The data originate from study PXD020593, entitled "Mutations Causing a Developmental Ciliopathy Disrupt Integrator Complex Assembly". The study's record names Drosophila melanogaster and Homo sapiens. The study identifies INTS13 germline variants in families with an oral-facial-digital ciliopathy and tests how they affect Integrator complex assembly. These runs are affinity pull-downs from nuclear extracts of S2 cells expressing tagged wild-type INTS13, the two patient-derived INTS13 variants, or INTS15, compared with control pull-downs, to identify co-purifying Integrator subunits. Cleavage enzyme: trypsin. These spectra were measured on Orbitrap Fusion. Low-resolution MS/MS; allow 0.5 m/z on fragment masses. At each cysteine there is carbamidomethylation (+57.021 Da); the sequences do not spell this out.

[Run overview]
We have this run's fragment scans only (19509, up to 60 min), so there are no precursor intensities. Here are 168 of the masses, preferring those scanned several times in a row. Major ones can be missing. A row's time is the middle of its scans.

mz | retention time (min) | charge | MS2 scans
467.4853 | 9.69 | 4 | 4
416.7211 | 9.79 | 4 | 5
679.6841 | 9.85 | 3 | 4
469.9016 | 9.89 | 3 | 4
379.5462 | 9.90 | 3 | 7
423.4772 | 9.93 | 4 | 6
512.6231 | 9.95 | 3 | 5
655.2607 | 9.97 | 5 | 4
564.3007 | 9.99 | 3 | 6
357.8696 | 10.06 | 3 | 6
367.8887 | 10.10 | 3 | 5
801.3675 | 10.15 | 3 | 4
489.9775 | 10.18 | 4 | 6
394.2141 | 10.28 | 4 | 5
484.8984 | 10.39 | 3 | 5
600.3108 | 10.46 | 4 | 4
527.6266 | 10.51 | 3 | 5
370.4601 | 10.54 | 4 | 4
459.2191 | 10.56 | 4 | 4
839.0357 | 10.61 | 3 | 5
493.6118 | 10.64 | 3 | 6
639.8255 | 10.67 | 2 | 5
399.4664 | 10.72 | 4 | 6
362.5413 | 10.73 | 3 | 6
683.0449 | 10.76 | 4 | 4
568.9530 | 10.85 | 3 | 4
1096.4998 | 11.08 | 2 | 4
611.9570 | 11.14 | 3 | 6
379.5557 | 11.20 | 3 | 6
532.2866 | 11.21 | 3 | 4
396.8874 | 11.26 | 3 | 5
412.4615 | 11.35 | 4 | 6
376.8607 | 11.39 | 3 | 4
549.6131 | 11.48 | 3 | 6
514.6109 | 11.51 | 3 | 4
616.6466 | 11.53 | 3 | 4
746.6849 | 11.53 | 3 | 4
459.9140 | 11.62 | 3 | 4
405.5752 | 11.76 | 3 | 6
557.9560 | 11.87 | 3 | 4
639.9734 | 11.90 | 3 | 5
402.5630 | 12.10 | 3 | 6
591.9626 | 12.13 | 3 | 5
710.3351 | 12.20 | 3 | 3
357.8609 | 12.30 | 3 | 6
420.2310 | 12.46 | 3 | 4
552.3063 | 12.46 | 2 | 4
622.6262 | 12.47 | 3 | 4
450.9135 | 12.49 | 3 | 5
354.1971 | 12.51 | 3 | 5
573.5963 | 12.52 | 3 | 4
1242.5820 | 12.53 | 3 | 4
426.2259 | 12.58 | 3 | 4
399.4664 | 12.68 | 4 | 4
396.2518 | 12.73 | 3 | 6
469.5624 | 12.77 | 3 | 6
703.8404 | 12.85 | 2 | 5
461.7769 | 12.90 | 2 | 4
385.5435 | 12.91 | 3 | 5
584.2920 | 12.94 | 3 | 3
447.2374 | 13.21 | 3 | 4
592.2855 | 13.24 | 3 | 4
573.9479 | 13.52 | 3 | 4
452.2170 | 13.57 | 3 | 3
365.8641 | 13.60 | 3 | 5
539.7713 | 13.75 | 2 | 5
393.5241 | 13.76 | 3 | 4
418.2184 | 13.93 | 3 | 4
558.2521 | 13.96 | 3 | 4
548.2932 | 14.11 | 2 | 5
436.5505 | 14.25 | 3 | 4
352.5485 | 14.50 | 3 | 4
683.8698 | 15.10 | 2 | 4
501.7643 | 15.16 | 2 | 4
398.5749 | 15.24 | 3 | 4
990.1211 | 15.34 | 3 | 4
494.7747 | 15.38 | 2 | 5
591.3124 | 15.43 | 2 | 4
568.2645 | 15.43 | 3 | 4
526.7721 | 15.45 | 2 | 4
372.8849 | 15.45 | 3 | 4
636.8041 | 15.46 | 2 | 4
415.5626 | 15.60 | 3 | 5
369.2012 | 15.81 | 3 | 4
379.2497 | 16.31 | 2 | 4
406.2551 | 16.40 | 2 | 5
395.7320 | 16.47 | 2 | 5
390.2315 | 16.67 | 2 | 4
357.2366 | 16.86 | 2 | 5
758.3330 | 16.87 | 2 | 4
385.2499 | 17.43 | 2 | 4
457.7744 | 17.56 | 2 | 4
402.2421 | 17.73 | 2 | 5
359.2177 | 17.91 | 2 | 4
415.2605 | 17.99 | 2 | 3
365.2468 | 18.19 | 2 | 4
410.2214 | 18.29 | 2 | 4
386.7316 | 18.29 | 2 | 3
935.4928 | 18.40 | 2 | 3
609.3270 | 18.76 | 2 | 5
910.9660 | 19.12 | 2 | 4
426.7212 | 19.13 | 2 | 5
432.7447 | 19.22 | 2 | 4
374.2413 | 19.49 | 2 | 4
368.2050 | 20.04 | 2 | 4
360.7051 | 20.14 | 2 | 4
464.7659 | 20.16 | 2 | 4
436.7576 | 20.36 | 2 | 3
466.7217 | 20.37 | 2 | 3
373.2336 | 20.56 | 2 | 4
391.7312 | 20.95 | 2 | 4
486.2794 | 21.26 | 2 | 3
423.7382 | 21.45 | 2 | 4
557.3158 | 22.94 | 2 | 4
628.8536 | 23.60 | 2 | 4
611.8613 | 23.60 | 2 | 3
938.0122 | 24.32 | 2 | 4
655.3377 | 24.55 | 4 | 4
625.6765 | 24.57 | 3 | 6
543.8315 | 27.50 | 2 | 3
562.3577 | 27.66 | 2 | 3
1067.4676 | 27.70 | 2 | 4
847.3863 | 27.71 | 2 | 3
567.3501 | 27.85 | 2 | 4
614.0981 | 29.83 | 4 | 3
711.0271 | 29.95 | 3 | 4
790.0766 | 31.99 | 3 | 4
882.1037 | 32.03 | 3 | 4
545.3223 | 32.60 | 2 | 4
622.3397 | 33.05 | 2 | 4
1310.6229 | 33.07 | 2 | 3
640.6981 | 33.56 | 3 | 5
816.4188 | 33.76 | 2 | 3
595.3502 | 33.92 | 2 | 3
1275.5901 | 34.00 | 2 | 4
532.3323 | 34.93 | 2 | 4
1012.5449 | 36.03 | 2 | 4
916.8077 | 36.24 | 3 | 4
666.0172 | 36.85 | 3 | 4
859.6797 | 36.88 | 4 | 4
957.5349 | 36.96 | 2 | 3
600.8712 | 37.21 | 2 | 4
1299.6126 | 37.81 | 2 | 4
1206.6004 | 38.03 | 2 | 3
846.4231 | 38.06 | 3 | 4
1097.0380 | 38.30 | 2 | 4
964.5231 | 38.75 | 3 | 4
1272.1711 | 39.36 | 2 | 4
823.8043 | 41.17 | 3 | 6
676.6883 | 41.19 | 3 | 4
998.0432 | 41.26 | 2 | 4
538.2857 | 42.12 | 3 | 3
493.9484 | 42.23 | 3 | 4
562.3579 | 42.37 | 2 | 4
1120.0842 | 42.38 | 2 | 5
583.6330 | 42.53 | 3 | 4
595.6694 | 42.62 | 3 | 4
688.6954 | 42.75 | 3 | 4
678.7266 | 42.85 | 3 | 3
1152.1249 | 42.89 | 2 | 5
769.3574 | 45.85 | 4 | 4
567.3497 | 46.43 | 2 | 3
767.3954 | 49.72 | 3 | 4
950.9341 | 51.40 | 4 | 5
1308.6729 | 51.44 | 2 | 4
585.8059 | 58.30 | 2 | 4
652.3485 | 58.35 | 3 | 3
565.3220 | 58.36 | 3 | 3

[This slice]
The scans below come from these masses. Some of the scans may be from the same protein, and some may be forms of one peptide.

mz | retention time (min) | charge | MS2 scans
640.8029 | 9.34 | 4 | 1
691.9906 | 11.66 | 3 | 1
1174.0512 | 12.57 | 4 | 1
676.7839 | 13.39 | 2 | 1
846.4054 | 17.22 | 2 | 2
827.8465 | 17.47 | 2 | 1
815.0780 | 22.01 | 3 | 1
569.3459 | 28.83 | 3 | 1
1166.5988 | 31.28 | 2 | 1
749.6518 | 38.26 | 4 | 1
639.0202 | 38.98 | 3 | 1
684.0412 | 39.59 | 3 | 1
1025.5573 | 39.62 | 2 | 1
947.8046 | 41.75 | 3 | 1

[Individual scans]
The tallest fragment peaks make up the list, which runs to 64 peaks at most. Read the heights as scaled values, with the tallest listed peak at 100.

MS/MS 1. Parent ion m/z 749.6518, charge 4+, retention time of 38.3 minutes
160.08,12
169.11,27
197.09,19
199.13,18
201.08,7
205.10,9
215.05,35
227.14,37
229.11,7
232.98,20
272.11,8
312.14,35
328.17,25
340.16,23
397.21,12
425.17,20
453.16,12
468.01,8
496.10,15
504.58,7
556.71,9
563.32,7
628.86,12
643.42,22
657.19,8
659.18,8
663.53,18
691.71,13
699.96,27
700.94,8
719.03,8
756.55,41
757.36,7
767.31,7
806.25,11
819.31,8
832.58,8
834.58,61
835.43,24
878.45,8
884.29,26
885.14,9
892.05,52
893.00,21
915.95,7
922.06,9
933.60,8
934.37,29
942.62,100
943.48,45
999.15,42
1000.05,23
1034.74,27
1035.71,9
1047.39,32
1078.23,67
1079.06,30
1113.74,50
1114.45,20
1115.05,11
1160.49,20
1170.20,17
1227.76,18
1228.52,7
Marked peaks: 272.11 y2 +PR; 563.32 y9^2; 643.42 y10^2 +C; 699.96 y11^2 +L; 756.55 y12^2 +I; 806.25 y13^2 +V; 834.58 y14^2 +G; 892.05 y15^2 +D; 942.62 y16^2 +T; 628.86 y16^3; 999.15 y17^2 +L; 1034.74 y18^2 +A; 1078.23 y19^2 +S; 719.03 y19^3; 1113.74 y20^2 +A; 1170.20 y21^2 +I; 1227.76 y22^2 +D; 884.29 y24^3 +PV; 922.06 y25^3 +L; 232.98 b2 +MT; 657.19 b6; 933.60 y16-18^2; 328.17 b3-18; 425.17 b4-18; 205.10 a2; 215.05 b2-18 or y3^2; 556.71 y14^3 or b11^2
First choice: MTLPVDIASALTDGVILCHLANYVRPR 0.99
From: Leucine-rich repeat and calponin homology domain-containing protein (Lrch, Q960C5, Drosophila melanogaster)

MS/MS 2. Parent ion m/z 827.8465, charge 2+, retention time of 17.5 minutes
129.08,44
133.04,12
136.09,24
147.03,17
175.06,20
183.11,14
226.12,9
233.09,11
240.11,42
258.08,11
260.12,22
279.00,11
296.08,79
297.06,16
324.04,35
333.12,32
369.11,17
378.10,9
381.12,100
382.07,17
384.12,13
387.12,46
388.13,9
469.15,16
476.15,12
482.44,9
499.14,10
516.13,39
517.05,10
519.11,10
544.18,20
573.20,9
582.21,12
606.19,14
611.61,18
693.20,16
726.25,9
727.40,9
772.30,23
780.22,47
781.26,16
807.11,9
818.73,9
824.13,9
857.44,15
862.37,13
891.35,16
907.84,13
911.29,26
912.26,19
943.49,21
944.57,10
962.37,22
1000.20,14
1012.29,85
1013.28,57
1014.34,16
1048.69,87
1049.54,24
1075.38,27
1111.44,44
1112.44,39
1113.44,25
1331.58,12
Marked peaks: 175.06 y1 +R; 333.12 y3 +AS; 519.11 y5 +AD; 606.19 y6 +S; 693.20 y7 +S; 780.22 y8 +S; 911.29 y9 +M; 1012.29 y10 +T; 1111.44 y11 +V; 1331.58 y13 +GY; 324.04 b2 +CY; 381.12 b3 +G; 544.18 b4 +Y; 962.37 b8; 726.25 b6-18; 133.04 a1; 296.08 a2; 516.13 a4; 818.73 prec-18^2; 136.09 imm(Y); 382.07 b3 iso1; 781.26 y8 iso1; 912.26 y9 iso1; 1013.28 y10 iso1; 1112.44 y11 iso1
First choice: CYGYVTMSSSADASR 0.99
From: RE24907p (Saf-B, Q8IGV1, Drosophila melanogaster)

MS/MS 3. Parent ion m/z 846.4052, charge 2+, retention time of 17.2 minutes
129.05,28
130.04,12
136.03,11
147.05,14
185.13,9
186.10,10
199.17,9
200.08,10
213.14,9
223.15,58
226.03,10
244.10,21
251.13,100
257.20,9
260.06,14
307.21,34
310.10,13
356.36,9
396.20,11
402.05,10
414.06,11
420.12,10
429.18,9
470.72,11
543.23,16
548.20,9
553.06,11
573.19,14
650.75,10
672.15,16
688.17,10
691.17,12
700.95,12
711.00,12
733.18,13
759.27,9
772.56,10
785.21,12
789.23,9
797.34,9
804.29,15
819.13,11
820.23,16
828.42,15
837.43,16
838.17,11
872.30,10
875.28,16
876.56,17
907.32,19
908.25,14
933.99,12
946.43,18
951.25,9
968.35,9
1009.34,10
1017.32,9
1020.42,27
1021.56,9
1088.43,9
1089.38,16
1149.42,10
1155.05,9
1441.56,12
Marked peaks: 147.05 y1 +K; 307.21 y2 +C; 420.12 y3 +L; 548.20 y4 +Q; 733.18 y6 +GQ; 820.23 y7 +S; 907.32 y8 +S; 1020.42 y9 +L; 1149.42 y10 +E; 1441.56 y12 +YE; 251.13 b2 +HL; 414.06 b3 +Y; 543.23 b4 +E; 672.15 b5 +E; 785.21 b6 +L; 872.30 b7 +S; 129.05 y1-18; 396.20 b3-18; 223.15 a2; 837.43 prec-18^2; 136.03 imm(Y); 908.25 y8 iso1; 1021.56 y9 iso1
First choice: HLYEELSSGQQLCK 0.99
From: LD21662p (anon-WO0172774.118, Q9VSW7, Drosophila melanogaster)

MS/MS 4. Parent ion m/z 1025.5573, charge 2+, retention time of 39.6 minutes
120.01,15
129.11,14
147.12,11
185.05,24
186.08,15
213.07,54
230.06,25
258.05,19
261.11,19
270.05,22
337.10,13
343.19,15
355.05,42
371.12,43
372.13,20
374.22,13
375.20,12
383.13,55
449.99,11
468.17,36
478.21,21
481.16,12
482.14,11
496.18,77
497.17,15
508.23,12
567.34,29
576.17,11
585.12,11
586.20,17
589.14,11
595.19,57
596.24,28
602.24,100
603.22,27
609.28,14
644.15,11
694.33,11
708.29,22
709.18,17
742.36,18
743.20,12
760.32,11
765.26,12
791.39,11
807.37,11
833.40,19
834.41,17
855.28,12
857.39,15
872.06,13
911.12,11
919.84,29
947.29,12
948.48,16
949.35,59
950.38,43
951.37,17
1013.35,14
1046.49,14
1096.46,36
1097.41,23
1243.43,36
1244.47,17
Marked peaks: 147.12 y1 +K; 261.11 y2 +N; 374.22 y3 +L; 602.24 y5 +PM; 765.26 y6 +Y; 949.35 y8 +PS; 1096.46 y9 +F; 1243.43 y10 +F; 213.07 b2 +IV; 482.14 b5 +PDG; 595.19 b6 +L; 708.29 b7 +L; 807.37 b8 +V; 185.05 a2; 567.34 a6; 120.01 imm(F); 596.24 b6 iso1; 603.22 y5 iso1; 950.38 y8 iso1; 1097.41 y9 iso1; 1244.47 y10 iso1
First choice: IVPDGLLVFFPSYPMLNK 0.99
From: Regulator of telomere elongation helicase 1 homolog (Rtel1, Q9W484, Drosophila melanogaster)

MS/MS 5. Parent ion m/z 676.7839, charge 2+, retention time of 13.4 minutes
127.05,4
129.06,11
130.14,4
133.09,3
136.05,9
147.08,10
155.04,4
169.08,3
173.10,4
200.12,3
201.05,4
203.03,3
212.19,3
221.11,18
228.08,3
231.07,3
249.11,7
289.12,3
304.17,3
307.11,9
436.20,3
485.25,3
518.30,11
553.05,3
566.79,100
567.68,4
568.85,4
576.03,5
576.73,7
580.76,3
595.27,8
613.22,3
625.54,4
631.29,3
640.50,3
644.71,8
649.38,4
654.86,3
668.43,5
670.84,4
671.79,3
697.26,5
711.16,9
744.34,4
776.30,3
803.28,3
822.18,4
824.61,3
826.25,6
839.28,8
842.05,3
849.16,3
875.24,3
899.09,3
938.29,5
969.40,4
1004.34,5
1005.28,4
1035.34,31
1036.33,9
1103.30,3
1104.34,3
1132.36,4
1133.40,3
Marked peaks: 147.08 y1 +K; 307.11 y2 +C; 436.20 y3 +E; 711.16 y5 +CD; 839.28 y6 +Q; 938.29 y7 +V; 1035.34 y8 +P; 518.30 y8^2; 1132.36 y9 +P; 566.79 y9^2; 595.27 y10^2 +G; 221.11 b2 +YG; 129.06 y1-18; 289.12 y2-18; 203.03 b2-18; 1036.33 y8 iso1; 1133.40 y9 iso1
First choice: YGPPVQCDECK 0.99
From: LD21662p (anon-WO0172774.118, Q9VSW7, Drosophila melanogaster)

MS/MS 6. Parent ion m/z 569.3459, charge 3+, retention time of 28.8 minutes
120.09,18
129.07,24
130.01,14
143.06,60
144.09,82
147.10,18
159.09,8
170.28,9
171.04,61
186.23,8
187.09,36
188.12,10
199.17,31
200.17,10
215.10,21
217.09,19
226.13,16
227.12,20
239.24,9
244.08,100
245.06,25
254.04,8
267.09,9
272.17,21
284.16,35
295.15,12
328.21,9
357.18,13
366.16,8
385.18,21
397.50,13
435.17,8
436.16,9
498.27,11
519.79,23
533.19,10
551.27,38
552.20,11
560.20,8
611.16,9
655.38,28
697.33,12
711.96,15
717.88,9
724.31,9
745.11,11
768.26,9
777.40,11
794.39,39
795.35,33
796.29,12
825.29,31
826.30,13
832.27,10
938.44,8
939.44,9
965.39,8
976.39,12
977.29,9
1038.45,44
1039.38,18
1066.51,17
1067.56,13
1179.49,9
Marked peaks: 147.10 y1 +K; 244.08 y2 +P; 697.33 y6; 794.39 y7 +P; 1038.45 y9 +PF; 519.79 y9^2; 655.38 y12^2 +TGL; 711.96 y13^2 +I; 768.26 y14^2 +I; 171.04 b2 +AV; 284.16 b3 +I; 199.17 b4^2 +I; 498.27 b5 +T; 129.07 y1-18; 226.13 y2-18; 777.40 y7-17; 143.06 a2; 120.09 imm(F); 1039.38 y9 iso1
First choice: AVIITGLPFPPLKDPK 0.99
From: Regulator of telomere elongation helicase 1 homolog (Rtel1, Q9W484, Drosophila melanogaster)

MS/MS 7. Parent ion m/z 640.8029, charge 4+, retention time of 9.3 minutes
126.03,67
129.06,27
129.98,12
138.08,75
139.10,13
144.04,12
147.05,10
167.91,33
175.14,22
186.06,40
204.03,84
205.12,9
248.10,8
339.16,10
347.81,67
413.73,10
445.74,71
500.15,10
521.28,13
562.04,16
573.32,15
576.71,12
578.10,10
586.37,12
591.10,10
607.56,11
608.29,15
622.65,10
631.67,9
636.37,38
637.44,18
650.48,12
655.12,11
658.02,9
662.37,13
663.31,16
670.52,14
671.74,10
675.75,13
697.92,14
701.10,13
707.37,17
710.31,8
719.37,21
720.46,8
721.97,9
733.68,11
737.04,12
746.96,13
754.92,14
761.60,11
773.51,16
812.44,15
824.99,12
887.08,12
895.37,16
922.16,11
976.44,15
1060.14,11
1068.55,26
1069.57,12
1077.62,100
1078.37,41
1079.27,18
Marked peaks: no assignments
First choice: no reliable match

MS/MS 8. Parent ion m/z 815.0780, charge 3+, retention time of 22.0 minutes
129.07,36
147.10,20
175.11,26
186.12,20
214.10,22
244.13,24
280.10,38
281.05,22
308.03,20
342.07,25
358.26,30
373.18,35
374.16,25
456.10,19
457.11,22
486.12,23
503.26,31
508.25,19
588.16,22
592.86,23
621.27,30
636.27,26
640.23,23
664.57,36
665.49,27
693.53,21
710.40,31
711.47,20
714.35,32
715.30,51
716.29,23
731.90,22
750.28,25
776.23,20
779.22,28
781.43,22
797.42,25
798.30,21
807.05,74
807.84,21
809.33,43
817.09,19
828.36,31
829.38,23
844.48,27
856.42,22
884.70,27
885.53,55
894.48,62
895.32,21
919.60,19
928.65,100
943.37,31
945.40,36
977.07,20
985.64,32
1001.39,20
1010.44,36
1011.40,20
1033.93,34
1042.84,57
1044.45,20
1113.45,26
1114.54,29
Marked peaks: 175.11 y1 +R; 503.26 y4 +KIS; 715.30 y6 +PD; 358.26 y6^2; 828.36 y7 +L; 943.37 y8 +D; 1113.45 y10 +GL; 664.57 y13^2 +SGA; 714.35 y14^2 +V; 750.28 y15^2 +A; 807.05 y16^2 +N; 856.42 y17^2 +V; 928.65 y19^2 +SG; 985.64 y20^2 +N; 1042.84 y21^2 +N; 588.16 b7; 945.40 b11; 342.07 b5-18; 456.10 b6-18; 457.11 b6-17; 592.86 y11^2 or b14-18^2; 621.27 y12^2 or b15-18^2; 809.33 prec-18^3; 716.29 y6 iso1
First choice: SGSGANNSGVNAVSGAGLDLPDKISR 0.99
From: LD21662p (anon-WO0172774.118, Q9VSW7, Drosophila melanogaster)

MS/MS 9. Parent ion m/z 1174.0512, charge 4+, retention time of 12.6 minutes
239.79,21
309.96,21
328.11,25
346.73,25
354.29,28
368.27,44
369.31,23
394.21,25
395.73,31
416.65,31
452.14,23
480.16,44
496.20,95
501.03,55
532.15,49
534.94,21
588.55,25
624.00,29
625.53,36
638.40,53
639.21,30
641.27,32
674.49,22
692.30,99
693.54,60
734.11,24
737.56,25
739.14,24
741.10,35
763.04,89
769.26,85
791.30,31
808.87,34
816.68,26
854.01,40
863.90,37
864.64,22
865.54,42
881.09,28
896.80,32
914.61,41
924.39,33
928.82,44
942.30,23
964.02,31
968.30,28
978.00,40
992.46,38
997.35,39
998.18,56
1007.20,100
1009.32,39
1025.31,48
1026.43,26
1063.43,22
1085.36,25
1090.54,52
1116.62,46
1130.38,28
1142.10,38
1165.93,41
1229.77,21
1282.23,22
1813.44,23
Marked peaks: no assignments
First choice: unknown

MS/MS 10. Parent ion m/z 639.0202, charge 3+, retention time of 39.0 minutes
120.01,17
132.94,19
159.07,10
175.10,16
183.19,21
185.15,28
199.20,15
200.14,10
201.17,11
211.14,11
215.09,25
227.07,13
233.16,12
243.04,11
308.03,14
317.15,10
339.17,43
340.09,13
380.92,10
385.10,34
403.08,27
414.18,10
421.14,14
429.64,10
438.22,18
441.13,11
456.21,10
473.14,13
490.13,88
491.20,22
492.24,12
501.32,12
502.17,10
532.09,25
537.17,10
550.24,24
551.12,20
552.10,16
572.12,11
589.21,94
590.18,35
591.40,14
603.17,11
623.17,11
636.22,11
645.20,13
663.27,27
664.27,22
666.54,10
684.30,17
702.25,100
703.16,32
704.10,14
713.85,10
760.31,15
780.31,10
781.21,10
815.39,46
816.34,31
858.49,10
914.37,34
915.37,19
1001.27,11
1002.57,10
Marked peaks: 175.10 y1 +R; 490.13 y4 +SNN; 589.21 y5 +V; 702.25 y6 +L; 815.39 y7 +L; 914.37 y8 +V; 243.04 b2 +EI; 550.24 b4 +CF; 663.27 b5 +L; 760.31 b6 +P; 501.32 b8^2 +LQ; 713.85 b12^2; 473.14 y4-17; 684.30 y6-18; 532.09 b4-18; 645.20 b5-18; 215.09 a2; 385.10 y3-18 or b3-18; 403.08 y3 or b3; 120.01 imm(F); 491.20 y4 iso1; 590.18 y5 iso1; 703.16 y6 iso1; 816.34 y7 iso1; 915.37 y8 iso1
First choice: EICFLPLQVLLVSNNR 0.99
From: Leucine-rich repeat and calponin homology domain-containing protein (Lrch, Q960C5, Drosophila melanogaster)

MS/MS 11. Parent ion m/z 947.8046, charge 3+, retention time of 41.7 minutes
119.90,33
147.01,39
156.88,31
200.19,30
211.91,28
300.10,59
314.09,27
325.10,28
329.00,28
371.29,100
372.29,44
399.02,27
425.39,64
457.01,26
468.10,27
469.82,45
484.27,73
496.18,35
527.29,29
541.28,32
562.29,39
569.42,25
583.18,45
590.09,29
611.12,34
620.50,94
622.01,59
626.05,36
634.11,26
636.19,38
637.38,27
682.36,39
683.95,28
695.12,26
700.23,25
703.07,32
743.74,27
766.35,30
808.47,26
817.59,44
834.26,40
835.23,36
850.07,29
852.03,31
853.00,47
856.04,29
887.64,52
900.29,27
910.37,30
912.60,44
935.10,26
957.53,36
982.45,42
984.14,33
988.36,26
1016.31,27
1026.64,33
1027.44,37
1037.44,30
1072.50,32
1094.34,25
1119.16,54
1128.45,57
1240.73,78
Marked peaks: 147.01 y1 +K; 300.10 b3 +AID; 484.27 b5 +AI; 583.18 b6 +V; 682.36 b7 +V; 982.45 b10 +DNA; 119.90 imm(F)
First choice: AIDAIVVDNAVDGTTFPASMMYELLGK 0.90
From: Regulator of telomere elongation helicase 1 homolog (Rtel1, Q9W484, Drosophila melanogaster)

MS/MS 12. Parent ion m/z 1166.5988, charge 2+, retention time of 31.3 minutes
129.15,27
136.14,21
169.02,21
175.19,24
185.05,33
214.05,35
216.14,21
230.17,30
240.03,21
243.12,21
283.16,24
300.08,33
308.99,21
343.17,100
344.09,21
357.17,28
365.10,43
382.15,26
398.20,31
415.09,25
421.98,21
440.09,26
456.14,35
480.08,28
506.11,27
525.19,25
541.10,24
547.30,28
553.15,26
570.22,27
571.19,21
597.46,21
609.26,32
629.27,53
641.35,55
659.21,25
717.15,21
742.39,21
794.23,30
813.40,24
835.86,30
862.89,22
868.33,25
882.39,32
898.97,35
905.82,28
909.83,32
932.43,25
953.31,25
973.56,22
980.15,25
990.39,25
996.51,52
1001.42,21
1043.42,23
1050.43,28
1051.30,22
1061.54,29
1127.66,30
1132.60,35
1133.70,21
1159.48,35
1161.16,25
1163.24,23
Marked peaks: 175.19 y1 +R; 343.17 y3 +PA; 456.14 y4 +L; 570.22 y5 +N; 641.35 y6 +A; 882.39 y8 +QL; 996.51 y9 +N; 1159.48 y10 +Y; 659.21 y12^2 +AS; 357.17 b3 +LDQ; 440.09 b4-18; 553.15 b5-18 or y5-17; 136.14 imm(Y)
First choice: LDQTLTDLDASYNQLANLPAR 0.90
From: Leucine-rich repeat and calponin homology domain-containing protein (Lrch, Q960C5, Drosophila melanogaster)

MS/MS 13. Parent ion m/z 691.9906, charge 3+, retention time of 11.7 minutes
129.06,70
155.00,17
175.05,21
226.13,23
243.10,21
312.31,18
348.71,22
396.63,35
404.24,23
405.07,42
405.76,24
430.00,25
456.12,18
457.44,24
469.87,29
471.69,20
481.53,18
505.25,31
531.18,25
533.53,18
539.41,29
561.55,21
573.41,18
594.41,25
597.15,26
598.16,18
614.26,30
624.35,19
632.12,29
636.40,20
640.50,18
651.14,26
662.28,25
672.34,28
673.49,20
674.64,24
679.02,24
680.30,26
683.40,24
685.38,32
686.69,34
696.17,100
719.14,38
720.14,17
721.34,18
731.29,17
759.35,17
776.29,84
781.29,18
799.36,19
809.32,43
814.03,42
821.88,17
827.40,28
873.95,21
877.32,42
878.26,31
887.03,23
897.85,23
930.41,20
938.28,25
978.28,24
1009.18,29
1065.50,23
Marked peaks: 175.05 y1 +R; 531.18 y4 +NNQ; 632.12 y5 +T; 719.14 y6 +S; 776.29 y7 +G; 877.32 y8 +T; 978.28 y9 +T; 1065.50 y10 +S; 597.15 b6; 696.17 b7 +V; 348.71 b7^2; 809.32 b8 +L; 405.07 b8^2; 938.28 b9 +E; 469.87 b9^2; 505.25 b10^2 +A; 781.29 a8; 720.14 y6 iso1
First choice: HNSSGNVLEASTTGSTNNQR 0.99
From: Leucine-rich repeat and calponin homology domain-containing protein (Lrch, Q960C5, Drosophila melanogaster)

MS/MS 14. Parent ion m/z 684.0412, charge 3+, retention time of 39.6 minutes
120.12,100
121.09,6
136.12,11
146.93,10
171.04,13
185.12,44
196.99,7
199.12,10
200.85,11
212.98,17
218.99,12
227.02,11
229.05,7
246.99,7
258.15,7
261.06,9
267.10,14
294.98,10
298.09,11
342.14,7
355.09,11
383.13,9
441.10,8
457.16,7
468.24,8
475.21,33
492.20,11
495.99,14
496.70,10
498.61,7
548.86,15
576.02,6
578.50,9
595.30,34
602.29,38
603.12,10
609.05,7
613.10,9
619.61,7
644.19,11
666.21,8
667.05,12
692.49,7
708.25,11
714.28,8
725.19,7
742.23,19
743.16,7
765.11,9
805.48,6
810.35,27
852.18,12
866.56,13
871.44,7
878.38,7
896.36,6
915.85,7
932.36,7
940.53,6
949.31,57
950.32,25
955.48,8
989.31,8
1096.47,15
The same neutral mass as scan 4, at another charge and at about the same time. The peaks in common include that scan's b6, b7, y1, y2, y5, y6, y8 and y9.
Marked peaks: 146.93 y1 +K; 261.06 y2 +N; 602.29 y5 +PML; 765.11 y6 +Y; 383.13 y6^2; 852.18 y7 +S; 949.31 y8 +P; 475.21 y8^2; 1096.47 y9 +F; 548.86 y9^2; 212.98 b2 +IV; 595.30 b6; 708.25 b7 +L; 932.36 y8-17; 185.12 a2; 120.12 imm(F); 136.12 imm(Y); 603.12 y5 iso1; 950.32 y8 iso1
First choice: IVPDGLLVFFPSYPMLNK 0.99
From: Regulator of telomere elongation helicase 1 homolog (Rtel1, Q9W484, Drosophila melanogaster)

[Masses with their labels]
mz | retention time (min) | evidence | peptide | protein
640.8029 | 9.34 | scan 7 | not assigned | -
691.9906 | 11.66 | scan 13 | HNSSGNVLEASTTGSTNNQR | Lrch
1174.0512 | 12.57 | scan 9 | not assigned | -
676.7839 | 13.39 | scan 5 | YGPPVQCDECK | LD21662p (Q9VSW7)
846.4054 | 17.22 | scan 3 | HLYEELSSGQQLCK | LD21662p (Q9VSW7)
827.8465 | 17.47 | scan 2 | CYGYVTMSSSADASR | Saf-B
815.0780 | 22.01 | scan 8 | SGSGANNSGVNAVSGAGLDLPDKISR | LD21662p (Q9VSW7)
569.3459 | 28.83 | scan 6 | AVIITGLPFPPLKDPK | Rtel1
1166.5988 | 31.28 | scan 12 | LDQTLTDLDASYNQLANLPAR | Lrch
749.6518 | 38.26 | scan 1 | MTLPVDIASALTDGVILCHLANYVRPR | Lrch
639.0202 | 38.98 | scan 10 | EICFLPLQVLLVSNNR | Lrch
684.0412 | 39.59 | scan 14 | IVPDGLLVFFPSYPMLNK | Rtel1
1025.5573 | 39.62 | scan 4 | IVPDGLLVFFPSYPMLNK | Rtel1
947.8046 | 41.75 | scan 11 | AIDAIVVDNAVDGTTFPASMMYELLGK | Rtel1

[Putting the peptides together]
- Scans 1, 10, 12 and 13: 4 peptides of Leucine-rich repeat and calponin homology domain-containing protein (Lrch, Q960C5, Drosophila melanogaster). These scans cover residues 163-178, 189-209, 319-338 and 682-708 of its 809 residues.
- Scans 3, 5 and 8: 3 peptides of LD21662p (anon-WO0172774.118, Q9VSW7, Drosophila melanogaster). These scans cover residues 16-29, 97-107 and 179-204 of its 390 residues.
- Scans 4, 6, 11 and 14: 3 peptides of Regulator of telomere elongation helicase 1 homolog (Rtel1, Q9W484, Drosophila melanogaster). These scans cover residues 322-348, 552-569 and 639-654 of its 985 residues.